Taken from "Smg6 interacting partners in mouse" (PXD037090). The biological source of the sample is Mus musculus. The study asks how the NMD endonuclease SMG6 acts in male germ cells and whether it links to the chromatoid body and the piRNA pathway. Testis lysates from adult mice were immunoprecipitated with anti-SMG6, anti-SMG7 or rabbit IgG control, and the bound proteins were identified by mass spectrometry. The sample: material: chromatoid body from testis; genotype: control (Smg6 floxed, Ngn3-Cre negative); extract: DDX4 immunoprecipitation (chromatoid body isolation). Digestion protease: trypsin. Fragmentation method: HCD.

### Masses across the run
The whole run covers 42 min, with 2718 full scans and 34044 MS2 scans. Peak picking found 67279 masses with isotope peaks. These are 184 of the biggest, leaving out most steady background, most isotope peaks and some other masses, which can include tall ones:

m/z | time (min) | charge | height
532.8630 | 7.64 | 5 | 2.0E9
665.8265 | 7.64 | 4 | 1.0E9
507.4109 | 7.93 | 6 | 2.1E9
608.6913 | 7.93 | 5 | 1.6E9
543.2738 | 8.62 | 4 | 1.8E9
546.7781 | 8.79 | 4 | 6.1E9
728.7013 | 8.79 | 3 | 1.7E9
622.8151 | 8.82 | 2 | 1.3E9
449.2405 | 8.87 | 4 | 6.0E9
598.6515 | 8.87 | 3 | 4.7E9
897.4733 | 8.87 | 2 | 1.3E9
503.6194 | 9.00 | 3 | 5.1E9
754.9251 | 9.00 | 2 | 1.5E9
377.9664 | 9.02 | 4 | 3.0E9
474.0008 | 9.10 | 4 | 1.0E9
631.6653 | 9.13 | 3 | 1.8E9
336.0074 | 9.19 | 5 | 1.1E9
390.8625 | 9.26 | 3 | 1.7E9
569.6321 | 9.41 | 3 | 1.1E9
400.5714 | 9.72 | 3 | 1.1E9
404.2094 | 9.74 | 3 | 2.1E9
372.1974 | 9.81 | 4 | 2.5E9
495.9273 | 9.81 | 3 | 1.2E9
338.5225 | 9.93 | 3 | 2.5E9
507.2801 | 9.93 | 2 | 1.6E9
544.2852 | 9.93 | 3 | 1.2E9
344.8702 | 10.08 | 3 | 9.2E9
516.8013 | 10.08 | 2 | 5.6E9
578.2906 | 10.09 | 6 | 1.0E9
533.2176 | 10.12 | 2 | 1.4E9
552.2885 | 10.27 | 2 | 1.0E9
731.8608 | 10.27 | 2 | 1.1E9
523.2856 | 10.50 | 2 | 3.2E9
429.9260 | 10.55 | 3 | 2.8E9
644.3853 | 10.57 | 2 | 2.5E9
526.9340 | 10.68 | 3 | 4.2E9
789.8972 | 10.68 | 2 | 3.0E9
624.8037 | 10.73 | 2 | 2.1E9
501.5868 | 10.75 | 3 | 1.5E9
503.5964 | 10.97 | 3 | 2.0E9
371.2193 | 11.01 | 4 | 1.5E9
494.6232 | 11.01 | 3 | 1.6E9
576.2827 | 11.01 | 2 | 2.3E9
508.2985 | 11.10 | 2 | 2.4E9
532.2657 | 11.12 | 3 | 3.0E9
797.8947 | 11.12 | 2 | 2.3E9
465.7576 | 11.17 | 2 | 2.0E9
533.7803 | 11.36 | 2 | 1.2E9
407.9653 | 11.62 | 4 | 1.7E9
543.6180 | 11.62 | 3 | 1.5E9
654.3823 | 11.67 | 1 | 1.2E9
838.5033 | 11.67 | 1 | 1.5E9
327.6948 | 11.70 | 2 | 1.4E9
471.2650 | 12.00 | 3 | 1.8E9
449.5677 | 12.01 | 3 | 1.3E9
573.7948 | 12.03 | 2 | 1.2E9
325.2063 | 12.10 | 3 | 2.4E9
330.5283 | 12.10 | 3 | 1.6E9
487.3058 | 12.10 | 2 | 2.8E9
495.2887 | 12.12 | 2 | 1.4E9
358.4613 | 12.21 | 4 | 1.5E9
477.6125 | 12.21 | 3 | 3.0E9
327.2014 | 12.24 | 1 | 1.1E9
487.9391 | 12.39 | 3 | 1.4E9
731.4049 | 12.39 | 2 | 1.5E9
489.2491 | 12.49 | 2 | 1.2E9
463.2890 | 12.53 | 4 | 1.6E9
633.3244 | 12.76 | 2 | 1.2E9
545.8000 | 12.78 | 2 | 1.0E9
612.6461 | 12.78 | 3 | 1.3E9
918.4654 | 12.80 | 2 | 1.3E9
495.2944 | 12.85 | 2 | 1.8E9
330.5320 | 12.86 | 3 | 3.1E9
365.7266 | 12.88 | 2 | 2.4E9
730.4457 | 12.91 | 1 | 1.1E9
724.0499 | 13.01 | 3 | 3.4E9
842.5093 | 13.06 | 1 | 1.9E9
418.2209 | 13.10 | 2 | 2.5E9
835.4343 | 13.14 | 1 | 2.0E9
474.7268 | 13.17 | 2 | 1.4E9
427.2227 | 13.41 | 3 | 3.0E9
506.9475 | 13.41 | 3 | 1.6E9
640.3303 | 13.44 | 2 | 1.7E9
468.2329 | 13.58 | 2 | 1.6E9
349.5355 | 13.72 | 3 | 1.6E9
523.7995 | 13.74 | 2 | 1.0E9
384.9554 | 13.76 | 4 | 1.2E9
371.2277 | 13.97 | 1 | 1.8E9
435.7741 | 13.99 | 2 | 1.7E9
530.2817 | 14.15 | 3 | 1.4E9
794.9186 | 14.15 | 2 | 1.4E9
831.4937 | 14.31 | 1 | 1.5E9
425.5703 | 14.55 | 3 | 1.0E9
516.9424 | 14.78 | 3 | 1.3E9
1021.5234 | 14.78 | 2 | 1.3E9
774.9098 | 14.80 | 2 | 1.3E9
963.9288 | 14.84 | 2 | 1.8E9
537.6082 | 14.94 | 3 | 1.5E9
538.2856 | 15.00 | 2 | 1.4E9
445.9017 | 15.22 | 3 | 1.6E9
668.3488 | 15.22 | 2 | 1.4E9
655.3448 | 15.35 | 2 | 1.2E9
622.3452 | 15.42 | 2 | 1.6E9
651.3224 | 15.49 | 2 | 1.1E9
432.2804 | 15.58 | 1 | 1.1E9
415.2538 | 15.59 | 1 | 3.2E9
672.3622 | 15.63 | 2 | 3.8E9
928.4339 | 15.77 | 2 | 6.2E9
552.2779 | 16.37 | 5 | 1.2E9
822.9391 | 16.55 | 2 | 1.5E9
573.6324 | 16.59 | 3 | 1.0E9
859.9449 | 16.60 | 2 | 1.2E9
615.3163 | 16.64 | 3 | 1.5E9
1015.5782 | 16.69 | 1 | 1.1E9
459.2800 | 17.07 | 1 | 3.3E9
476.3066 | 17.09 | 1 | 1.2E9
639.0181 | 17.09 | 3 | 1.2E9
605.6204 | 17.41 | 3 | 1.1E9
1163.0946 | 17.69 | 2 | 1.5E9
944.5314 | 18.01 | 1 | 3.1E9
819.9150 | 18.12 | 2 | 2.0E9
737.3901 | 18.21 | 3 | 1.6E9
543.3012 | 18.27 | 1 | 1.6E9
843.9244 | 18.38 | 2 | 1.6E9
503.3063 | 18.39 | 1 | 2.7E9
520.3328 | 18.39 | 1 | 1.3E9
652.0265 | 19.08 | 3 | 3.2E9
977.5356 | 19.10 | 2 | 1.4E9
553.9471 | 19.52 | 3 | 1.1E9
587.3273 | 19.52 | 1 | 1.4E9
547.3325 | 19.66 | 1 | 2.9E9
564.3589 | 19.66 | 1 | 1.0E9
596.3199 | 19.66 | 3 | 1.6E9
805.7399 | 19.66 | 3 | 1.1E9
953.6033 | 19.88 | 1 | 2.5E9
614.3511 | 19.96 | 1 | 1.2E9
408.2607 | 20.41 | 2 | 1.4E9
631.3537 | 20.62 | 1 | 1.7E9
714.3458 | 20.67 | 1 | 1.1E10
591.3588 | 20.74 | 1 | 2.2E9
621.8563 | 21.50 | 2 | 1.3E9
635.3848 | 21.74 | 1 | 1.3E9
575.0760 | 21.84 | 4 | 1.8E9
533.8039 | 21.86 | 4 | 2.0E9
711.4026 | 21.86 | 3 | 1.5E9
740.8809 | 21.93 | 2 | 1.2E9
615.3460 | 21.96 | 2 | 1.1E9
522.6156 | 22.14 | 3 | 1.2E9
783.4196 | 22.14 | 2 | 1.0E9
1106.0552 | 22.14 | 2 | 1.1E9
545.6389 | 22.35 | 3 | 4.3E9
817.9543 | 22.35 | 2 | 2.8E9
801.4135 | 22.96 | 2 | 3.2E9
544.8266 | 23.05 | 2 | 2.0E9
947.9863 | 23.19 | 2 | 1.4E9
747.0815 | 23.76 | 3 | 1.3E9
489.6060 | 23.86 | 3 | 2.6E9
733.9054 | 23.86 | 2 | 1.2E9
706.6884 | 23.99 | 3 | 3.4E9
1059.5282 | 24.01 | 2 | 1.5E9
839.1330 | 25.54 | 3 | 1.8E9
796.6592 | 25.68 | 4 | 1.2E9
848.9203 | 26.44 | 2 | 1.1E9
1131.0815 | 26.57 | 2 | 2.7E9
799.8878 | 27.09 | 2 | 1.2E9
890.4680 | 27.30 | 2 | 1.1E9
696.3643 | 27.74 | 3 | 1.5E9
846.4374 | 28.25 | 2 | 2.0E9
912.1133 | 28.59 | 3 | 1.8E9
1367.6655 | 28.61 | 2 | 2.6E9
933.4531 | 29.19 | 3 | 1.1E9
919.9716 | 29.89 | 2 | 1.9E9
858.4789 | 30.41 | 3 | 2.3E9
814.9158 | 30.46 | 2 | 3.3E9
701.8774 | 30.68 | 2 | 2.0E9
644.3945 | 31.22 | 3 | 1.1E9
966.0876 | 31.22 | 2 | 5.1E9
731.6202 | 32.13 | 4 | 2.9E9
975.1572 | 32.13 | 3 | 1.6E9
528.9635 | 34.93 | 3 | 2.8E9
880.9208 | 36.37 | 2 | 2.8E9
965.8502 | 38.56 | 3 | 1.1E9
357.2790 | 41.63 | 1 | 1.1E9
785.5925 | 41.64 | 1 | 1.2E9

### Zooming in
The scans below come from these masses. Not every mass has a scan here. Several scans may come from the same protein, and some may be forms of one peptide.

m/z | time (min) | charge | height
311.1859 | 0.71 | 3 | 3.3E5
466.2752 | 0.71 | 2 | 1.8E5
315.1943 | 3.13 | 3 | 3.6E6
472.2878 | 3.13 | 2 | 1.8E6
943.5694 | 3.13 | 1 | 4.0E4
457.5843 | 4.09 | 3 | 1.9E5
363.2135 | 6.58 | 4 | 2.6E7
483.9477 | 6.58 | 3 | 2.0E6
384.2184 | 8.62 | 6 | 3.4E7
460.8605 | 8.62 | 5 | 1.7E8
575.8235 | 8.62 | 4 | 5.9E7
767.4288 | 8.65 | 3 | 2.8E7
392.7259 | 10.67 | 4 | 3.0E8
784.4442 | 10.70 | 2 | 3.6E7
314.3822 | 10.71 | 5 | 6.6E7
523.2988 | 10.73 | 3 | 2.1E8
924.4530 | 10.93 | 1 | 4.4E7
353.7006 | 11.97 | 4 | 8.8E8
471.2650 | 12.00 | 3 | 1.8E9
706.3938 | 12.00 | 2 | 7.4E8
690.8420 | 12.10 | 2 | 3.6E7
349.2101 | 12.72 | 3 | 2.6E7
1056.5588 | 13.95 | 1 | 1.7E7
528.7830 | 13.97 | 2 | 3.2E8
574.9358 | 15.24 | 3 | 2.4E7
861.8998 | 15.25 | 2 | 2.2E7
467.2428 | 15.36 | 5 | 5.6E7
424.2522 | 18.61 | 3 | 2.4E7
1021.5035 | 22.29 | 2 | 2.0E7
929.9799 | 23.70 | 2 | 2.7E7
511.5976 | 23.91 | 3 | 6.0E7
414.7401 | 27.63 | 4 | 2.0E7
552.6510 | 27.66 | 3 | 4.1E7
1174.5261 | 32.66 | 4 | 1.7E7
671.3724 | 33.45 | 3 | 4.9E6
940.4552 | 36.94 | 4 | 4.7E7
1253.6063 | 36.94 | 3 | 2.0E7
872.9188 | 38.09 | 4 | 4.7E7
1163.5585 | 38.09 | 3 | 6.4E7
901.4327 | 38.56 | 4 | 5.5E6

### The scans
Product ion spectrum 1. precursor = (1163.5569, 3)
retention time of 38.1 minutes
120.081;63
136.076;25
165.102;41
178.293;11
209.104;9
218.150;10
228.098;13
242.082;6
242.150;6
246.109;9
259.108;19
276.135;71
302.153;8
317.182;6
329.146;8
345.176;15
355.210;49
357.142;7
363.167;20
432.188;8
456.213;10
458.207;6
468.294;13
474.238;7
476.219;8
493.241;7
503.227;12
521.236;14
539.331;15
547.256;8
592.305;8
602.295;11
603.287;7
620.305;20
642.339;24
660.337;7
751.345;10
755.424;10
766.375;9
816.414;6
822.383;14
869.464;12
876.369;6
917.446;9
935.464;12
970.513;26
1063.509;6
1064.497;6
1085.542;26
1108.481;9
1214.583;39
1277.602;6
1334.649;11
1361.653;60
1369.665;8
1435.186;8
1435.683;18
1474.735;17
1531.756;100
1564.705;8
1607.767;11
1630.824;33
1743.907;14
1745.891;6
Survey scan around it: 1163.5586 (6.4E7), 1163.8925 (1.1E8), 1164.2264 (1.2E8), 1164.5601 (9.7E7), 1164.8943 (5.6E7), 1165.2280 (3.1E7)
Matches: {"FQSSAVMALQEACESYLVGLFEDTNLCAIHAK": "99%"}
Protein: a variant or close relative of Histone H3.3 (H3-3a, P84244)
Matched peaks:
218.150 y2
355.210 y3
468.294 y4
539.331 y5
642.339 y6
755.424 y7
869.464 y8
970.513 y9
1085.542 y10
1214.583 y11
1361.653 y12
1474.735 y13
1531.756 y14
766.375 y14++
1630.824 y15
1743.907 y16
1277.602 y23++
1369.665 y25++
1435.186 y26++
276.135 b2
363.167 b3
521.236 b5
620.305 b6
751.345 b7
822.383 b8
935.464 b9
259.108 b2-NH3
432.188 b4-H2O
503.227 b5-H2O
602.295 b6-H2O
493.241 a5
592.305 a6
209.104 internal HA
228.098 internal SSA-H2O
242.150 internal LQ
246.109 internal SSA
302.153 internal AVM
329.146 internal QEA
345.176 internal SSAV
120.081 F immonium
136.076 Y immonium
1435.683 y26++ iso1

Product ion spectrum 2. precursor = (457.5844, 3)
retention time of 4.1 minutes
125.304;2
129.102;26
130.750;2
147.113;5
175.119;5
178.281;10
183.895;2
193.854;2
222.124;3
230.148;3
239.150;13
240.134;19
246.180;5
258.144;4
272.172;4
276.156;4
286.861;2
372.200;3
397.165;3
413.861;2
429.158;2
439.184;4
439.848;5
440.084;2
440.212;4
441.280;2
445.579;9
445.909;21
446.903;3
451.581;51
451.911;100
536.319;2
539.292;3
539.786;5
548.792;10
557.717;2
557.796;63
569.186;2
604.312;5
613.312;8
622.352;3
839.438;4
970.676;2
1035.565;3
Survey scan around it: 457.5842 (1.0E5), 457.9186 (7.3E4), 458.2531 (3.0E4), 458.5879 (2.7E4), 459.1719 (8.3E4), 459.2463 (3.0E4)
Matches: unknown

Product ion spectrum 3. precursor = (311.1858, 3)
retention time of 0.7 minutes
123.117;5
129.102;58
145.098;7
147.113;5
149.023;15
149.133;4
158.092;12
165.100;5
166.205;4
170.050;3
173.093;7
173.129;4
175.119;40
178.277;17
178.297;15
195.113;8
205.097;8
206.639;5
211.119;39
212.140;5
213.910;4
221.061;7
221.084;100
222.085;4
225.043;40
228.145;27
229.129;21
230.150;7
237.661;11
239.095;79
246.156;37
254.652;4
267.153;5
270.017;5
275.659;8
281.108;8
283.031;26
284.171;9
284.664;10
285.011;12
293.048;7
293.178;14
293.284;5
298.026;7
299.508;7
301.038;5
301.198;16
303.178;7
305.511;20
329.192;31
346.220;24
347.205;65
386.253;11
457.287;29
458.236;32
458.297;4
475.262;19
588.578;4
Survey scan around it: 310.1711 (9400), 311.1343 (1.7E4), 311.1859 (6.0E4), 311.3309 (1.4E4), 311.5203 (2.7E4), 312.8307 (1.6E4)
Matches: {"ARTKQTAR": "99%"}
Protein: Histone H3.3 (H3-3a, P84244) (or a close relative)
Matched peaks:
175.119 y1
246.156 y2
347.205 y3
475.262 y4
228.145 b2
329.192 b3
165.100 b3++
457.287 b4
293.178 b5++
158.092 y1-NH3
229.129 y2-NH3
458.236 y4-NH3
211.119 b2-NH3
284.171 b5-H2O++
284.664 b5-NH3++
301.198 a3
305.511 precursor-NH3+++
145.098 internal TA-CO
173.093 internal TA
212.140 internal TK-H2O
230.150 internal TK
386.253 internal RTK

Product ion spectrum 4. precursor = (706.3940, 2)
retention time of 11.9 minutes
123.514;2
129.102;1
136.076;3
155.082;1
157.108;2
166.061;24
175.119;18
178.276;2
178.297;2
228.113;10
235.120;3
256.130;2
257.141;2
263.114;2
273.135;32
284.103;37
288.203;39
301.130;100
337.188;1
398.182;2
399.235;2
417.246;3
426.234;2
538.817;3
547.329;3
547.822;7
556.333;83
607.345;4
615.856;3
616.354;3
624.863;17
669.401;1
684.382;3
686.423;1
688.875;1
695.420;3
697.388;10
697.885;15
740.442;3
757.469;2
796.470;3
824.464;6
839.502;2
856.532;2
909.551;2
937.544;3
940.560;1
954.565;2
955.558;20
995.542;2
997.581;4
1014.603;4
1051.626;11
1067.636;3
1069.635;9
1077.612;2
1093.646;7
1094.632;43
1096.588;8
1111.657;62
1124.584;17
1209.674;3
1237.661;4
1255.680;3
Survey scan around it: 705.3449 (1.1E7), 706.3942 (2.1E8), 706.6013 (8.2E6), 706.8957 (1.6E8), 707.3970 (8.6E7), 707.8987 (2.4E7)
Matches: {"YHPGTVALREIR": "99%"}
Protein: a variant or close relative of Histone H3.3 (H3-3a, P84244)
Matched peaks:
175.119 y1
288.203 y2
417.246 y3
686.423 y5
757.469 y6
856.532 y7
1014.603 y9
1111.657 y10
556.333 y10++
624.863 y11++
301.130 b2
398.182 b3
995.542 b9
1124.584 b10
1237.661 b11
157.108 y1-H2O
399.235 y3-H2O
669.401 y5-NH3
740.442 y6-NH3
839.502 y7-NH3
940.560 y8-NH3
997.581 y9-NH3
1093.646 y10-H2O
1094.632 y10-NH3
547.329 y10-H2O++
547.822 y10-NH3++
615.856 y11-H2O++
616.354 y11-NH3++
273.135 a2
1096.588 a10
1209.674 a11
697.388 precursor-H2O++
697.885 precursor-NH3++
155.082 internal PG
235.120 internal HP
256.130 internal PGT
426.234 internal PGTVA
136.076 Y immonium

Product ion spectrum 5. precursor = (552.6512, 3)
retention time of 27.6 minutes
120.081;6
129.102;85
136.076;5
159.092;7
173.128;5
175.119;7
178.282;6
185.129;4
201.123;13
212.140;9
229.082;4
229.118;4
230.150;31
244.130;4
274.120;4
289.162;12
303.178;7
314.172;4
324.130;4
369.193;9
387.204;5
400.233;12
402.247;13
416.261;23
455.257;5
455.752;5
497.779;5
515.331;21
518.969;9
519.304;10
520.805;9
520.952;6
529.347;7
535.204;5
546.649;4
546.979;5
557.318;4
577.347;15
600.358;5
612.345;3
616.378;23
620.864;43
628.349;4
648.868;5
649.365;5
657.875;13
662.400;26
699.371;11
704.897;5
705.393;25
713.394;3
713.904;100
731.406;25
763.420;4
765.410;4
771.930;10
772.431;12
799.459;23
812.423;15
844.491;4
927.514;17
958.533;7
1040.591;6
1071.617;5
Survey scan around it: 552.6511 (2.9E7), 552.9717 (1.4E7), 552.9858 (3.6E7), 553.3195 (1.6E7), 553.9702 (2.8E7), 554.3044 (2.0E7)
Matches: {"TKWSLLQHFLLGGR": "99%"}
Protein: Probable C-mannosyltransferase DPY19L2 (Dpy19l2, P0CW70)
Matched peaks:
175.119 y1
289.162 y3
402.247 y4
515.331 y5
662.400 y6
799.459 y7
400.233 y7++
927.514 y8
520.805 y9++
577.347 y10++
620.864 y11++
713.904 y12++
518.969 y13+++
230.150 b2
497.779 b8++
455.752 y8-NH3++
612.345 y11-NH3++
704.897 y12-H2O++
705.393 y12-NH3++
212.140 b2-H2O
546.649 precursor-H2O+++
546.979 precursor-NH3+++
173.128 internal SL-CO
201.123 internal SL
274.120 internal WS
369.193 internal WSL-H2O
387.204 internal WSL
120.081 F immonium
159.092 W immonium
519.304 y13+++ iso1

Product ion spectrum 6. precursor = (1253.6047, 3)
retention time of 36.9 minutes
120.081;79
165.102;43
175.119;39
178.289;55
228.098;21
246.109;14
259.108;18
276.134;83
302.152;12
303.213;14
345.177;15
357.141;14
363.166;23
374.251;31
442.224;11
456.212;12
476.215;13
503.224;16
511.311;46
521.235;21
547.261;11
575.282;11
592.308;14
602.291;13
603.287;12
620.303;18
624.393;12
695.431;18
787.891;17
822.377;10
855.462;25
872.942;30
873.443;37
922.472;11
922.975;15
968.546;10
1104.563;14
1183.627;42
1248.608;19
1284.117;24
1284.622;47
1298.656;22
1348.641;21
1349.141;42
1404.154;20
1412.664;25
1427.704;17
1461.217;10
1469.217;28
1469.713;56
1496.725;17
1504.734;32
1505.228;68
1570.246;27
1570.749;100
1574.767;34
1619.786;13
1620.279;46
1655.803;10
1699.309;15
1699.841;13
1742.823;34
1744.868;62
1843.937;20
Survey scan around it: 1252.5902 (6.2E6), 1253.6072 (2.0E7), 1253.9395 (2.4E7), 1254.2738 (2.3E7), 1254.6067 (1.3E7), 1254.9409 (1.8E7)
Against scan 1, the neutral mass is about 270.14 Da heavier. Shared peaks include scan 1's b2, b3, b5, b6 and b8. Moved by the same mass, divided by the ion's charge: scan 1's y13 to 1744.868 (y15 here), y23++ to 1412.664 (y24++ here), y25++ to 1504.734 (y26++ here), y26++ to 1570.246 (y27++ here).
Matches: {"FQSSAVMALQEAC(+57.02)ESYLVGLFEDTNLC(+57.02)AIHAKR": "99%"}
Protein: a variant or close relative of Histone H3.3 (H3-3a, P84244)
Matched peaks:
175.119 y1
303.213 y2
374.251 y3
511.311 y4
624.393 y5
695.431 y6
855.462 y7
968.546 y8
1183.627 y10
1298.656 y11
1427.704 y12
1574.767 y13
787.891 y13++
1744.868 y15
872.942 y15++
1843.937 y16
922.472 y16++
1248.608 y21++
1284.117 y22++
1348.641 y23++
1412.664 y24++
1469.217 y25++
1504.734 y26++
1570.246 y27++
1619.786 y28++
276.134 b2
363.166 b3
521.235 b5
620.303 b6
822.377 b8
1404.154 y24-NH3++
259.108 b2-NH3
503.224 b5-H2O
602.291 b6-H2O
592.308 a6
228.098 internal SSA-H2O
246.109 internal SSA
302.152 internal AVM
345.177 internal SSAV
120.081 F immonium
873.443 y15++ iso1
922.975 y16++ iso1
1284.622 y22++ iso1
1349.141 y23++ iso1
1469.713 y25++ iso1
1505.228 y26++ iso1
1620.279 y28++ iso1

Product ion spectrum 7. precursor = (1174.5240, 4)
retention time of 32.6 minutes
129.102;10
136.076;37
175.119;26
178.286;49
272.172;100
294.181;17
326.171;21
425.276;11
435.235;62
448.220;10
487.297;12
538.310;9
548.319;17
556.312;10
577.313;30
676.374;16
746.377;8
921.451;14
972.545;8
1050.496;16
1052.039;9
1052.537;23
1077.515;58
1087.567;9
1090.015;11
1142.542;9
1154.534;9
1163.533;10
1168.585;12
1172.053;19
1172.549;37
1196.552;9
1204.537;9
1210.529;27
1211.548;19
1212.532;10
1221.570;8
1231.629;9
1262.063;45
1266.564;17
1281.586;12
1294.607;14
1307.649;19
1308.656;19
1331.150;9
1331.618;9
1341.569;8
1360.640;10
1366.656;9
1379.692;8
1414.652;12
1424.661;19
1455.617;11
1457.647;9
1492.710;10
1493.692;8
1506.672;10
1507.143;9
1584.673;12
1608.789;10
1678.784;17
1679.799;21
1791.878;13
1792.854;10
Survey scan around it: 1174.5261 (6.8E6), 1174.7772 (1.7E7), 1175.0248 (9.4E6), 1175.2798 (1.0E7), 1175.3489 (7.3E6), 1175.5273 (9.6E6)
Matches: {"VFEEIQKIEDNEFHYQEQTDPVEYVENMC(+57.02)ENMQLYPR picked at isotope +1": "85%"}
Protein: Nardilysin (Nrdc, Q8BHG1)
Matched peaks:
175.119 y1
272.172 y2
435.235 y3
548.319 y4
676.374 y5
921.451 y7
1050.496 y8
1210.529 y9
1341.569 y10
1455.617 y11
1584.673 y12
746.377 b6
1231.629 b10
1090.015 b17++
1204.537 b19++
1262.063 b20++
1424.661 b23++
326.171 internal PVE
136.076 Y immonium

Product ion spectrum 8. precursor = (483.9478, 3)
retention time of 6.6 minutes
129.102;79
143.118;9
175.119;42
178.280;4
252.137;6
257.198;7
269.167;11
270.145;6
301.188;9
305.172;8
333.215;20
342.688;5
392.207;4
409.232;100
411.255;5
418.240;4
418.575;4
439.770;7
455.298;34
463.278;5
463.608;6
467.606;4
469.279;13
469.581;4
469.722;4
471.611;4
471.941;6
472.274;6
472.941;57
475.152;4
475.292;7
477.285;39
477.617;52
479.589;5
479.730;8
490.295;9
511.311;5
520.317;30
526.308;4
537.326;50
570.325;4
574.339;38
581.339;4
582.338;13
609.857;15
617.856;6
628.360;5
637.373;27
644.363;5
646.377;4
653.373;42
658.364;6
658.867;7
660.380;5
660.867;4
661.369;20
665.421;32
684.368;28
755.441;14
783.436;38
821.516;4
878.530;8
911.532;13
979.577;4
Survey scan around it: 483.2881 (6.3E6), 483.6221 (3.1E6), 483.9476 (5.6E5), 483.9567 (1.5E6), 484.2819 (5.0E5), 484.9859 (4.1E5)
Matches: {"KSAPSTGGVKKPHR": "99%"}
Protein: Histone H3.3 (H3-3a, P84244) (or a close relative)
Matched peaks:
175.119 y1
409.232 y3
537.326 y4
269.167 y4++
665.421 y5
333.215 y5++
821.516 y7
411.255 y7++
878.530 y8
439.770 y8++
979.577 y9
490.295 y9++
582.338 y11++
617.856 y12++
661.369 y13++
392.207 y3-NH3
270.145 b3-NH3

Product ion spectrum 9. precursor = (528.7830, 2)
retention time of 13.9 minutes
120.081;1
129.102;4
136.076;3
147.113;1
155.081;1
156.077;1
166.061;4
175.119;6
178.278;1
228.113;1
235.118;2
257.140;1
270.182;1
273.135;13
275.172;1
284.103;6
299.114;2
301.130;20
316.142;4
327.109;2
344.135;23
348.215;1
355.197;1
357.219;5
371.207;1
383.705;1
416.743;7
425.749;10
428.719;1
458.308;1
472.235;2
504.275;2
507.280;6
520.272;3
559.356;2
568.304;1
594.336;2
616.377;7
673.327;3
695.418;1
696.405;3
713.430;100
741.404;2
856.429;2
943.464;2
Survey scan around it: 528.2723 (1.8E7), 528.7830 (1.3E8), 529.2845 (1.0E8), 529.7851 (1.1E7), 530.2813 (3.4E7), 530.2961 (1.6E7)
Matches: {"(+43.01)-YHPGTVALR": "85%"}
Protein: a variant or close relative of Histone H3.3 (H3-3a, P84244)
Matched peaks:
175.119 y1
458.308 y4
559.356 y5
616.377 y6
713.430 y7
357.219 y7++
425.749 y8++
344.135 b2
695.418 y7-H2O
696.405 y7-NH3
348.215 y7-H2O++
416.743 y8-H2O++
316.142 a2
520.272 precursor-NH3++
155.081 internal PG
235.118 internal HP
355.197 internal PGTV
136.076 Y immonium

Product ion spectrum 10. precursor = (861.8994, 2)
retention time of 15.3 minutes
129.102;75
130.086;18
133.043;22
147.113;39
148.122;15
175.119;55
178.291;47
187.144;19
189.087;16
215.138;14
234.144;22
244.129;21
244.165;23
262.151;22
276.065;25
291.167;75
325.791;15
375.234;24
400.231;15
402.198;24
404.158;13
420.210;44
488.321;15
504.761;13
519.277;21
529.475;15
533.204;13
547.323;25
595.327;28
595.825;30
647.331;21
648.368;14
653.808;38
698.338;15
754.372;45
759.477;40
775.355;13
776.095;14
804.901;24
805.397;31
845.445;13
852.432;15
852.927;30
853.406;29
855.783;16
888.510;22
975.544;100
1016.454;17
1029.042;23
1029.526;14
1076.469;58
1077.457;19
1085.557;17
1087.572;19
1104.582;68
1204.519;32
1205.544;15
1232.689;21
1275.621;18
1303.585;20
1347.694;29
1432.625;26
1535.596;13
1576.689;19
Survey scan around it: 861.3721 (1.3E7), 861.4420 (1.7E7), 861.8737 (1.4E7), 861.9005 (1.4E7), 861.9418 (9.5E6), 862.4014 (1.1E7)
Matches: {"TSLDSRDWDQVEGSK": "99%"}
Protein: Calreticulin-3 (Calr3, Q9D9Q6)
Matched peaks:
147.113 y1
234.144 y2
291.167 y3
420.210 y4
519.277 y5
647.331 y6
653.808 y11++
189.087 b2
775.355 b7
1076.469 b9
1204.519 b10
1303.585 b11
1432.625 b12
1576.689 b14
129.102 y1-H2O
130.086 y1-NH3
402.198 y4-H2O
Further peaks fit a co-eluting peptide: ITC(+57.02)DKESEGTLLLSR/2 at m/z 861.44, with y1 175.119, b2 215.138, y2 262.151, y3 375.234, y4 488.321, y7 759.477, y8 888.510, y9 975.544, y10 1104.582, y11 1232.689

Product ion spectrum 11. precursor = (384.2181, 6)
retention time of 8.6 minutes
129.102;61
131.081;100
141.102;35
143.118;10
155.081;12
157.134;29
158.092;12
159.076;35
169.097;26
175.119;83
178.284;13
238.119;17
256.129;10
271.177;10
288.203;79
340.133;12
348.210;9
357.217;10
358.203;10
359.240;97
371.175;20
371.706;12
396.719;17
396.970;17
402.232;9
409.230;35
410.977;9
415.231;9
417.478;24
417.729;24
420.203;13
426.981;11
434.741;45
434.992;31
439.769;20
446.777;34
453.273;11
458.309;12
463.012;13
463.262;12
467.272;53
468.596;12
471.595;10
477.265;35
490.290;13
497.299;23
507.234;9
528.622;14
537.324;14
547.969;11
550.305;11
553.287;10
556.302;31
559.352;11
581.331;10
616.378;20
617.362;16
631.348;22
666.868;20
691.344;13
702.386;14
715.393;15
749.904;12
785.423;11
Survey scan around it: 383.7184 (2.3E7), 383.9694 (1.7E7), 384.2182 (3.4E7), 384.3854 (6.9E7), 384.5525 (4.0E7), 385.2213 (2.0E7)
Against scan 9, the neutral mass is about 1243.71 Da heavier. Recurring here: that scan's y1, y4, y5, y6 and y7++.
Matches: {"SAPATGGVKKPHRYHPGTVALR": "90%"}
Protein: a variant or close relative of Histone H3.3 (H3-3a, P84244)
Matched peaks:
175.119 y1
288.203 y2
359.240 y3
458.309 y4
559.352 y5
616.378 y6
357.217 y7++
702.386 y12++
468.596 y12+++
159.076 b2
256.129 b3
158.092 y1-NH3
271.177 y2-NH3
348.210 y7-H2O++
238.119 b3-H2O
785.423 b15-H2O++
131.081 a2
691.344 internal PHRYH

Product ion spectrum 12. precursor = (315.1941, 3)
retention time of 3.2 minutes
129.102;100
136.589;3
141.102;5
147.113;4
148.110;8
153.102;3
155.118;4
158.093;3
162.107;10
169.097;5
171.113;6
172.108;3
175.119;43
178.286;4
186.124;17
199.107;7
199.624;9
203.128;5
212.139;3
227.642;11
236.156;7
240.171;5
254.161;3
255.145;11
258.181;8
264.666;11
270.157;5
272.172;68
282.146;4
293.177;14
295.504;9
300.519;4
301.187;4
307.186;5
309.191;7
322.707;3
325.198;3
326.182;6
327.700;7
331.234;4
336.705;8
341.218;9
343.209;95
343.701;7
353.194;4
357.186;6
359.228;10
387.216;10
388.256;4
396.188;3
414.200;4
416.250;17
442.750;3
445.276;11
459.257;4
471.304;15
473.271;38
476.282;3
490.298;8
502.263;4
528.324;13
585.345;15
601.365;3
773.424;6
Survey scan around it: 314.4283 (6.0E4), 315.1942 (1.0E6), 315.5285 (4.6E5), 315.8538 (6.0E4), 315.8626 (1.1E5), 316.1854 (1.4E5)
Matches: {"K(+42.05)STGGKAPR": "90%"}
Protein: Histone H3.3 (H3-3a, P84244) (or a close relative)
Matched peaks:
175.119 y1
272.172 y2
136.589 y2++
343.209 y3
172.108 y3++
471.304 y4
236.156 y4++
528.324 y5
264.666 y5++
585.345 y6
293.177 y6++
343.701 y7++
773.424 y8
387.216 y8++
258.181 b2
359.228 b3
416.250 b4
473.271 b5
601.365 b6
301.187 b6++
336.705 b7++
158.093 y1-NH3
254.161 y2-H2O
255.145 y2-NH3
325.198 y3-H2O
326.182 y3-NH3
227.642 y4-NH3++
240.171 b2-H2O
341.218 b3-H2O
171.113 b3-H2O++
199.624 b4-H2O++
327.700 b7-H2O++
331.234 a3
388.256 a4
445.276 a5
309.191 precursor-H2O+++
141.102 internal AP-CO
169.097 internal AP
186.124 internal GK

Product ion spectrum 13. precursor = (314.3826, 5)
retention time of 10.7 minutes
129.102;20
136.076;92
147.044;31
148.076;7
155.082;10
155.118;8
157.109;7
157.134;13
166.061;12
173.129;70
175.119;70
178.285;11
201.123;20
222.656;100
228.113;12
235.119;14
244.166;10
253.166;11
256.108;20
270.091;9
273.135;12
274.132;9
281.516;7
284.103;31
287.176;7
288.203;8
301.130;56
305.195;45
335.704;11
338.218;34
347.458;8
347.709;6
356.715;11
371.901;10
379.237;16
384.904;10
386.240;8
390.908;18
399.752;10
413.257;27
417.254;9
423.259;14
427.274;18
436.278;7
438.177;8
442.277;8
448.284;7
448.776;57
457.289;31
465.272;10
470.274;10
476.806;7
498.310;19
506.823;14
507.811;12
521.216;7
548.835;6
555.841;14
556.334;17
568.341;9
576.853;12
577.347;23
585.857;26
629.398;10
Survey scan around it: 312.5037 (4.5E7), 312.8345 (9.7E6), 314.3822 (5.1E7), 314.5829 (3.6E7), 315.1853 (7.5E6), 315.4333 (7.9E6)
Matches: {"YHPGTVALREIRR": "99%"}
Protein: a variant or close relative of Histone H3.3 (H3-3a, P84244)
Matched peaks:
175.119 y1
222.656 y3++
287.176 y4++
281.516 y6+++
457.289 y7++
305.195 y7+++
506.823 y8++
338.218 y8+++
371.901 y9+++
585.857 y10++
390.908 y10+++
423.259 y11+++
301.130 b2
157.109 y1-H2O
427.274 y3-NH3
356.715 y5-NH3++
413.257 y6-NH3++
448.284 y7-H2O++
448.776 y7-NH3++
498.310 y8-NH3++
548.835 y9-NH3++
576.853 y10-H2O++
577.347 y10-NH3++
273.135 a2
155.082 internal PG
173.129 internal TV-CO
201.123 internal TV
235.119 internal HP
470.274 internal ALRE
136.076 Y immonium

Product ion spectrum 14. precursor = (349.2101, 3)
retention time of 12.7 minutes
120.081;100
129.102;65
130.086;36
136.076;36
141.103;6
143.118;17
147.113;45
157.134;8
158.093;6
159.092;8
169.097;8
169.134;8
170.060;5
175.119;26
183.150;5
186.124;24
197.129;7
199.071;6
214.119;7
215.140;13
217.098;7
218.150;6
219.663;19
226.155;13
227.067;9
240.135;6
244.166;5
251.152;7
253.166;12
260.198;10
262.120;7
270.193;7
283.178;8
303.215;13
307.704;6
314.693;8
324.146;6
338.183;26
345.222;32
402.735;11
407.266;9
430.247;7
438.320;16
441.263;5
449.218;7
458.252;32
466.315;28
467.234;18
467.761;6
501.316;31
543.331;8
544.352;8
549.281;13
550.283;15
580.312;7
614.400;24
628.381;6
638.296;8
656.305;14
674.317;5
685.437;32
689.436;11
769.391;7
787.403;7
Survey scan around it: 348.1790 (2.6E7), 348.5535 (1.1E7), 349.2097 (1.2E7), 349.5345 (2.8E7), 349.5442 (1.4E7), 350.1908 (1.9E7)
Matches: {"FNVAITRPK": "99%"}
Protein: RNA helicase Mov10l1 (Mov10l1, Q99MV5)
Matched peaks:
147.113 y1
244.166 y2
501.316 y4
614.400 y5
307.704 y5++
685.437 y6
262.120 b2
129.102 y1-H2O
130.086 y1-NH3
226.155 y2-H2O
441.263 y8-NH3++
120.081 F immonium

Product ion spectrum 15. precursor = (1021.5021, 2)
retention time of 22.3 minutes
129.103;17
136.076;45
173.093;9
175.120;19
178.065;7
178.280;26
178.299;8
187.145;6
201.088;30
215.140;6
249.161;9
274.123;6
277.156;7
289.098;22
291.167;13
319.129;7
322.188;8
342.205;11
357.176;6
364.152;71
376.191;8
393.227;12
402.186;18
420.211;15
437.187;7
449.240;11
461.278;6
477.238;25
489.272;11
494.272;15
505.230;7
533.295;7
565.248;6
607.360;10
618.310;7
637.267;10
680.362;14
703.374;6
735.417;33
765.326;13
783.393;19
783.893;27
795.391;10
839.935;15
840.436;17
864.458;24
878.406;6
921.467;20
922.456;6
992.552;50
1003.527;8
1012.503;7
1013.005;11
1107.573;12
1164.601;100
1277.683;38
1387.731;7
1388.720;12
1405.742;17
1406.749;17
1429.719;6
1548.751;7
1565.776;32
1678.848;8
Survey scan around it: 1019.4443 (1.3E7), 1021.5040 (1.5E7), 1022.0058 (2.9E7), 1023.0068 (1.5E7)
Matches: {"AEYLC(+57.02)QIGDKEGALTAFR": "99%"}
Protein: 26S proteasome non-ATPase regulatory subunit 6 (Psmd6, Q99JI4)
Matched peaks:
175.120 y1
322.188 y2
393.227 y3
494.272 y4
607.360 y5
735.417 y7
864.458 y8
992.552 y9
1107.573 y10
1164.601 y11
1277.683 y12
1405.742 y13
703.374 y13++
1565.776 y14
783.393 y14++
1678.848 y15
839.935 y15++
921.467 y16++
201.088 b2
364.152 b3
477.238 b4
637.267 b5
765.326 b6
878.406 b7
1548.751 b14
1387.731 y13-H2O
1388.720 y13-NH3
173.093 a2
449.240 a4
1012.503 precursor-H2O++
1013.005 precursor-NH3++
187.145 internal LT-CO
215.140 internal LT
249.161 internal YL-CO
274.123 internal LC(+57.02)
277.156 internal YL
289.098 internal C(+57.02)Q
437.187 internal YLC(+57.02)
565.248 internal YLC(+57.02)Q
136.076 Y immonium
783.893 y14++ iso1
840.436 y15++ iso1
1406.749 y13 iso1

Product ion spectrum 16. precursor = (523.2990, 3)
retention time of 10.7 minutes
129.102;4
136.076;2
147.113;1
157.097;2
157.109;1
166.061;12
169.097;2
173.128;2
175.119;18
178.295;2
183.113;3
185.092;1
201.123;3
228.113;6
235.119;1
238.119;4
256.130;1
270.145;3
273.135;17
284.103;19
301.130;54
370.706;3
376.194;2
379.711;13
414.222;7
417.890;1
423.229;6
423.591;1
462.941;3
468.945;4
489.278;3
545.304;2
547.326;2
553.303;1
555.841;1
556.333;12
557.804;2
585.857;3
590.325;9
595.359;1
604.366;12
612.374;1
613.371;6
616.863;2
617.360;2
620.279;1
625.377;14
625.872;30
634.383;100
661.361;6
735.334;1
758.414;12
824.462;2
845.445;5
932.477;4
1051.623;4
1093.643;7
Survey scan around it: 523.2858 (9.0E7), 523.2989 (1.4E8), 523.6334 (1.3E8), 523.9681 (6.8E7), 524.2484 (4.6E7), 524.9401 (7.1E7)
The same neutral mass as scan 13, in a different charge state and at about the same time. Shared peaks include that scan's b2, y1 and y10++.
Matches: {"YHPGTVALREIRR": "90%"}
Protein: a variant or close relative of Histone H3.3 (H3-3a, P84244)
Matched peaks:
175.119 y1
585.857 y10++
634.383 y11++
468.945 y12+++
301.130 b2
157.109 y1-H2O
625.377 y11-H2O++
625.872 y11-NH3++
489.278 b9-H2O++
273.135 a2
173.128 internal TV-CO
183.113 internal TV-H2O
201.123 internal TV
235.119 internal HP
238.119 internal PGT-H2O
256.130 internal PGT
136.076 Y immonium

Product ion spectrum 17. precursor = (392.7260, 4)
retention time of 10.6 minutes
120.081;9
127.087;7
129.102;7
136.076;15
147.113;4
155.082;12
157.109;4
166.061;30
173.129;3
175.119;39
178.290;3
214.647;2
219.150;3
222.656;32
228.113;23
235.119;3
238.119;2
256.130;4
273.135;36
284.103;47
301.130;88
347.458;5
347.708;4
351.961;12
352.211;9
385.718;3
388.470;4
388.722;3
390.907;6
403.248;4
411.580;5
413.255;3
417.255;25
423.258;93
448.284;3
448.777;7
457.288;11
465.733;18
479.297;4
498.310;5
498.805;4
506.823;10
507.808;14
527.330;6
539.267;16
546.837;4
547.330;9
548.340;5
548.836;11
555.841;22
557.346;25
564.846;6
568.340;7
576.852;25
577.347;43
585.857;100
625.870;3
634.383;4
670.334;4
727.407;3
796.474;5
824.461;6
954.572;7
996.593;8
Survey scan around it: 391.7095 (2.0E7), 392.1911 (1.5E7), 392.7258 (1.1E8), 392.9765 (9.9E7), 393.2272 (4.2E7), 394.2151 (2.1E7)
Same neutral mass as scan 16, in a different charge state and at about the same time. Shared peaks include scan 16's b2, y1, y10++ and y11++.
Matches: {"YHPGTVALREIRR": "99%"}
Protein: a variant or close relative of Histone H3.3 (H3-3a, P84244)
Matched peaks:
175.119 y1
222.656 y3++
457.288 y7++
506.823 y8++
557.346 y9++
585.857 y10++
390.907 y10+++
634.383 y11++
423.258 y11+++
351.961 y12++++
301.130 b2
157.109 y1-H2O
413.255 y6-NH3++
448.284 y7-H2O++
448.777 y7-NH3++
498.310 y8-NH3++
548.340 y9-H2O++
548.836 y9-NH3++
576.852 y10-H2O++
577.347 y10-NH3++
625.870 y11-NH3++
273.135 a2
388.470 precursor-NH3++++
127.087 internal PG-CO
155.082 internal PG
235.119 internal HP
238.119 internal PGT-H2O
256.130 internal PGT
136.076 Y immonium
352.211 y12++++ iso1
388.722 precursor-NH3++++ iso1

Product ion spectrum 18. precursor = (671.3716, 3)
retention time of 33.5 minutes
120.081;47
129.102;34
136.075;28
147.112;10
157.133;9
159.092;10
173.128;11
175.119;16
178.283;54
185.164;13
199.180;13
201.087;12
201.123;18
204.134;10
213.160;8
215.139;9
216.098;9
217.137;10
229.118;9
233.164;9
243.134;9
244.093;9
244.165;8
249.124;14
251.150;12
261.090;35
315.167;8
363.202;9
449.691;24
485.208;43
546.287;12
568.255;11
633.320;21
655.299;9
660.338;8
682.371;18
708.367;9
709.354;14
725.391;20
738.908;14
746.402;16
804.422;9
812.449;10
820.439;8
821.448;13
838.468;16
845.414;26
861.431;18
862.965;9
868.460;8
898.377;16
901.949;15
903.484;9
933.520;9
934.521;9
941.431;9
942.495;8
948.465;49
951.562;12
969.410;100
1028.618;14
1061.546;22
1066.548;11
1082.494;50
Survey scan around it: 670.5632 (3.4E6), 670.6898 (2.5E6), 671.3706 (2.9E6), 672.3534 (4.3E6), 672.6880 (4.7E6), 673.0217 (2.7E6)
Matches: {"LQNGLQALLISDLSNVEGK": "99%"}
Protein: Nardilysin (Nrdc, Q8BHG1)
Matched peaks:
147.112 y1
204.134 y2
546.287 y5
633.320 y6
746.402 y7
861.431 y8
948.465 y9
1061.546 y10
725.391 b7
951.562 b9
129.102 y1-H2O
315.167 y3-H2O
820.439 y16-NH3++
708.367 b7-NH3
821.448 b8-NH3

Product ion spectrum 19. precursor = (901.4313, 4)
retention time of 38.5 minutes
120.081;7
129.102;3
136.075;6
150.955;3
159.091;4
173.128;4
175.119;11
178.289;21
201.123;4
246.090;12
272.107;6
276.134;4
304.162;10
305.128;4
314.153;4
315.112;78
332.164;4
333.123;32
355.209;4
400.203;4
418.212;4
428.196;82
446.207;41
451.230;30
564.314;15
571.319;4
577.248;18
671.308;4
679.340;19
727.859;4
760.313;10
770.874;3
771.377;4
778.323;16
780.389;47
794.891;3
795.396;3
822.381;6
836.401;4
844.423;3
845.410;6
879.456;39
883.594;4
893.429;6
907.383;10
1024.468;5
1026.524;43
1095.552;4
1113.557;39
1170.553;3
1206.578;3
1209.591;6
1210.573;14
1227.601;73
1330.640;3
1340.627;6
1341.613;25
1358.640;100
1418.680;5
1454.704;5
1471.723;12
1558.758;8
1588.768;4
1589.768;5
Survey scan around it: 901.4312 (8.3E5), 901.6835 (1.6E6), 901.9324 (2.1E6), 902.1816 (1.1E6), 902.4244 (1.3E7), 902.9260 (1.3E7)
Relative to scan 1, the neutral mass is about 114.05 Da heavier. The peaks in common include that scan's b2, b8 and y3. Moved by the same mass: that scan's y13 to 1588.768 (y14 here).
Matches: {"FQSSAVMALQEAC(+57.02)ESYLVGLFEDTNLC(+57.02)AIHAK": "60%"}
Protein: a variant or close relative of Histone H3.3 (H3-3a, P84244), if the peptide is right
Matched peaks:
355.209 y3
1418.680 y12
1588.768 y14
794.891 y14++
844.423 y15++
1170.553 y20++
276.134 b2
822.381 b8
129.102 y1-H2O
201.123 y2-NH3
120.081 F immonium
136.075 Y immonium
795.396 y14++ iso1
1589.768 y14 iso1

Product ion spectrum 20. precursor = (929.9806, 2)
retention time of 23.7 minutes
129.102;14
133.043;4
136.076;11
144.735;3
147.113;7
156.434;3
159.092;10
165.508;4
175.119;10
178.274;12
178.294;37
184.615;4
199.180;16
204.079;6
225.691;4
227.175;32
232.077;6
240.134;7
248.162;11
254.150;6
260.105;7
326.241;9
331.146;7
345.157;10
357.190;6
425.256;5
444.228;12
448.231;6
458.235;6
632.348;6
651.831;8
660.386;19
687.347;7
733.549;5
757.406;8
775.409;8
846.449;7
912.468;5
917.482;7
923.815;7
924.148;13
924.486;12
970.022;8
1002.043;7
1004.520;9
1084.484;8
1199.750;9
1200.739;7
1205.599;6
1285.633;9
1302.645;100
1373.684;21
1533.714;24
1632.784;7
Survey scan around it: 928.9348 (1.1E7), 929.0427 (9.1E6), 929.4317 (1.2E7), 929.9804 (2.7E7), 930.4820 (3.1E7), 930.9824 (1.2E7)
Matches: {"ILVC(+57.02)APSNSAADLVC(+57.02)LR": "99%"}
Protein: RNA helicase Mov10l1 (Mov10l1, Q99MV5)
Matched peaks:
175.119 y1
448.231 y3
660.386 y5
775.409 y6
846.449 y7
917.482 y8
1004.520 y9
1205.599 y11
1302.645 y12
651.831 y12++
1373.684 y13
687.347 y13++
1533.714 y14
1632.784 y15
227.175 b2
326.241 b3
757.406 y6-H2O
1285.633 y12-NH3
199.180 a2
204.079 internal C(+57.02)A-CO
232.077 internal C(+57.02)A
260.105 internal VC(+57.02)
331.146 internal VC(+57.02)A
444.228 internal LVC(+57.02)A
133.043 C(cam) immonium

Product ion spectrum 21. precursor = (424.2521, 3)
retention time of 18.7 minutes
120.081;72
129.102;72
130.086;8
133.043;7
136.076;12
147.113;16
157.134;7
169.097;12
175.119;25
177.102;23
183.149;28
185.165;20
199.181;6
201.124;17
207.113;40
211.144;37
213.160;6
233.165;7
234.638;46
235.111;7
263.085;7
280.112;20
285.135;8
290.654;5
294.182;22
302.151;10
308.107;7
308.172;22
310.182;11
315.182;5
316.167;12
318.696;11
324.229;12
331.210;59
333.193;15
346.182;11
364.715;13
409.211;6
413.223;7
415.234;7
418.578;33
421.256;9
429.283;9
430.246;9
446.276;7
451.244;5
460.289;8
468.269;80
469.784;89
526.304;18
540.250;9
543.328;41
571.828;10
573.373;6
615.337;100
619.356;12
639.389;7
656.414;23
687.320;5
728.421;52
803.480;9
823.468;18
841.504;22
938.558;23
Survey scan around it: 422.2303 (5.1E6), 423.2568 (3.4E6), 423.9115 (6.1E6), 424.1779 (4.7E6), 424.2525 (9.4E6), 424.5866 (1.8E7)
Matches: {"KGFPLIFHGVR": "99%"}
Protein: RNA helicase Mov10l1 (Mov10l1, Q99MV5)
Matched peaks:
175.119 y1
331.210 y3
468.269 y4
234.638 y4++
615.337 y5
308.172 y5++
728.421 y6
364.715 y6++
841.504 y7
421.256 y7++
938.558 y8
469.784 y8++
571.828 y10++
333.193 b3
430.246 b4
543.328 b5
656.414 b6
803.480 b7
451.244 y4-NH3
169.097 b2-NH3
315.182 b3-H2O
316.167 b3-NH3
413.223 b4-NH3
207.113 b4-NH3++
526.304 b5-NH3
639.389 b6-NH3
418.578 precursor-NH3+++
183.149 internal PL-CO
211.144 internal PL
285.135 internal FH
302.151 internal GFP
324.229 internal PLI
415.234 internal GFPL
120.081 F immonium

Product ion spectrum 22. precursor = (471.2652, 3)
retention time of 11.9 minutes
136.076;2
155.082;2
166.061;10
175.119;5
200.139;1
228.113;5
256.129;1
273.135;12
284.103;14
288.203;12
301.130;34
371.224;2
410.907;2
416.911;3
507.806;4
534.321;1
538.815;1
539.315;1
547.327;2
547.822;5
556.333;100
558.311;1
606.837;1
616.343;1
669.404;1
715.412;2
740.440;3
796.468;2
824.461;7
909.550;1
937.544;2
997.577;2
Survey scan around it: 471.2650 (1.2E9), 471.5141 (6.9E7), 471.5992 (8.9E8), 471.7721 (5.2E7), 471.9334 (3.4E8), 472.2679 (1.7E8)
Same neutral mass as scan 4, at another charge and at about the same time. Recurring here: scan 4's b2, y1, y2 and y10++.
Matches: {"YHPGTVALREIR": "90%"}
Protein: a variant or close relative of Histone H3.3 (H3-3a, P84244)
Matched peaks:
175.119 y1
288.203 y2
507.806 y9++
556.333 y10++
371.224 y10+++
416.911 y11+++
301.130 b2
669.404 y5-NH3
740.440 y6-NH3
997.577 y9-NH3
547.327 y10-H2O++
547.822 y10-NH3++
616.343 y11-NH3++
273.135 a2
155.082 internal PG
256.129 internal PGT
539.315 internal PGTVAL
136.076 Y immonium

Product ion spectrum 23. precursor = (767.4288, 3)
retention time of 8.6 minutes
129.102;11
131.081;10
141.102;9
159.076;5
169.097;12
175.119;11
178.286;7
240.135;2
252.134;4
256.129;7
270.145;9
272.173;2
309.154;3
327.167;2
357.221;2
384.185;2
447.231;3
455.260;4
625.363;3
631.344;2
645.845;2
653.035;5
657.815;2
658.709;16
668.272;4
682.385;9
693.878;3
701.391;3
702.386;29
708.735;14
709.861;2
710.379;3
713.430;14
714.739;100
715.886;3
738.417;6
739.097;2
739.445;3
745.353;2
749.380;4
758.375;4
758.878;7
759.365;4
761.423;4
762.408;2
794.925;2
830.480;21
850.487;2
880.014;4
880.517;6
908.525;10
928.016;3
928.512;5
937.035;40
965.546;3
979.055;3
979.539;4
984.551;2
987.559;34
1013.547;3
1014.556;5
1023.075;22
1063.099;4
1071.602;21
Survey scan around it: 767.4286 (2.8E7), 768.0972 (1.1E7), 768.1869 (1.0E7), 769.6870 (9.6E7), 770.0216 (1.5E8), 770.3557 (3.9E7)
The same neutral mass as scan 11, in a different charge state and at about the same time. The peaks in common include that scan's b2, b3, y1, y7++ and y12++.
Matches: {"SAPATGGVKKPHRYHPGTVALR": "99%"}
Protein: a variant or close relative of Histone H3.3 (H3-3a, P84244)
Matched peaks:
175.119 y1
713.430 y7
357.221 y7++
850.487 y8
1013.547 y9
702.386 y12++
830.480 y14++
880.014 y15++
908.525 y16++
937.035 y17++
987.559 y18++
1023.075 y19++
682.385 y19+++
1071.602 y20++
714.739 y20+++
738.417 y21+++
159.076 b2
256.129 b3
327.167 b4
693.878 y12-NH3++
979.055 y18-NH3++
1014.556 y19-NH3++
1063.099 y20-NH3++
309.154 b4-H2O
131.081 a2
761.423 precursor-H2O+++
141.102 internal AP-CO
169.097 internal AP
240.135 internal APA
252.134 internal PAT-H2O
270.145 internal PAT
384.185 internal PATGG
880.517 y15++ iso1

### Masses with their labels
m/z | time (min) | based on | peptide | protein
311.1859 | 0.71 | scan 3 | ARTKQTAR | H3-3a (or a close relative)
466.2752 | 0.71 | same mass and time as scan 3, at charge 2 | ARTKQTAR | H3-3a (or a close relative)
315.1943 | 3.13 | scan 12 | K(+42.05)STGGKAPR | H3-3a (or a close relative)
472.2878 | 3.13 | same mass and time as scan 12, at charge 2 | K(+42.05)STGGKAPR | H3-3a (or a close relative)
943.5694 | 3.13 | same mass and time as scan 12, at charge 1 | K(+42.05)STGGKAPR | H3-3a (or a close relative)
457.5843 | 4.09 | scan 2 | unknown | -
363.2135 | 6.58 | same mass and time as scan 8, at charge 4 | KSAPSTGGVKKPHR | H3-3a (or a close relative)
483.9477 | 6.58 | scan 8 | KSAPSTGGVKKPHR | H3-3a (or a close relative)
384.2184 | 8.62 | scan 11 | SAPATGGVKKPHRYHPGTVALR | a variant or close relative of H3-3a
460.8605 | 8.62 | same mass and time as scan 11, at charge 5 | SAPATGGVKKPHRYHPGTVALR | a variant or close relative of H3-3a
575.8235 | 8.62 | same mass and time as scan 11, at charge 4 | SAPATGGVKKPHRYHPGTVALR | a variant or close relative of H3-3a
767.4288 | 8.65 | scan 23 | SAPATGGVKKPHRYHPGTVALR | a variant or close relative of H3-3a
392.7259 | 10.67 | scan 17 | YHPGTVALREIRR | a variant or close relative of H3-3a
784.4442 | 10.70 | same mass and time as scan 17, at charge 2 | YHPGTVALREIRR | a variant or close relative of H3-3a
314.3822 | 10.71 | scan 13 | YHPGTVALREIRR | a variant or close relative of H3-3a
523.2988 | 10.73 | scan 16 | YHPGTVALREIRR | a variant or close relative of H3-3a
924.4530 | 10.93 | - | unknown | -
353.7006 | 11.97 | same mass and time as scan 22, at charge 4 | YHPGTVALREIR | a variant or close relative of H3-3a
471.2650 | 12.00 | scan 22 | YHPGTVALREIR | a variant or close relative of H3-3a
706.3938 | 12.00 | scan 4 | YHPGTVALREIR | a variant or close relative of H3-3a
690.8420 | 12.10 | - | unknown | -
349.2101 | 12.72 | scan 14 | FNVAITRPK | Mov10l1
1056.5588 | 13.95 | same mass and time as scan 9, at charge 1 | (+43.01)-YHPGTVALR | a variant or close relative of H3-3a
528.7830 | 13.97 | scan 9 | (+43.01)-YHPGTVALR | a variant or close relative of H3-3a
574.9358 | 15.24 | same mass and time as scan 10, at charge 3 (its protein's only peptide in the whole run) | TSLDSRDWDQVEGSK | Calr3 (rests on one peptide)
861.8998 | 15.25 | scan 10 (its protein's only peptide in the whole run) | TSLDSRDWDQVEGSK | Calr3 (rests on one peptide)
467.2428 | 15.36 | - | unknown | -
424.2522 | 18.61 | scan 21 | KGFPLIFHGVR | Mov10l1
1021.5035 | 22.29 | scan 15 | AEYLC(+57.02)QIGDKEGALTAFR | Psmd6
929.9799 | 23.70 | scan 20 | ILVC(+57.02)APSNSAADLVC(+57.02)LR | Mov10l1
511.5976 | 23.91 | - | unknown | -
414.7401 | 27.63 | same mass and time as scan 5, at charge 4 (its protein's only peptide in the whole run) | TKWSLLQHFLLGGR | Dpy19l2 (rests on one peptide)
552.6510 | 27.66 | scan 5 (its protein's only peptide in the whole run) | TKWSLLQHFLLGGR | Dpy19l2 (rests on one peptide)
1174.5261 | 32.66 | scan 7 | VFEEIQKIEDNEFHYQEQTDPVEYVENMC(+57.02)ENMQLYPR picked at isotope +1 | Nrdc
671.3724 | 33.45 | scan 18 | LQNGLQALLISDLSNVEGK | Nrdc
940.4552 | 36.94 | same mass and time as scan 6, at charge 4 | FQSSAVMALQEAC(+57.02)ESYLVGLFEDTNLC(+57.02)AIHAKR | a variant or close relative of H3-3a
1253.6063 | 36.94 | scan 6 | FQSSAVMALQEAC(+57.02)ESYLVGLFEDTNLC(+57.02)AIHAKR | a variant or close relative of H3-3a
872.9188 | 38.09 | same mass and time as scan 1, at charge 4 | FQSSAVMALQEACESYLVGLFEDTNLCAIHAK | a variant or close relative of H3-3a
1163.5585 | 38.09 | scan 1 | FQSSAVMALQEACESYLVGLFEDTNLCAIHAK | a variant or close relative of H3-3a
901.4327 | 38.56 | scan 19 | FQSSAVMALQEAC(+57.02)ESYLVGLFEDTNLC(+57.02)AIHAK (uncertain) | a variant or close relative of H3-3a, if the peptide is right

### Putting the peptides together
- Scans 1, 3, 4, 6, 8, 9, 11, 12, 13, 16, 17, 22 and 23: 9 peptides of Histone H3.3 (H3-3a, P84244) or of its close relatives. Scan 19 may belong here too.
- Scans 7 and 18: 2 peptides of Nardilysin (Nrdc, Q8BHG1). These scans cover residues 115-133 and 552-588 of its 1161 residues.
- Scans 14, 20 and 21: 3 peptides of RNA helicase Mov10l1 (Mov10l1, Q99MV5). These scans cover residues 798-814, 1014-1024 and 1134-1142 of its 1187 residues.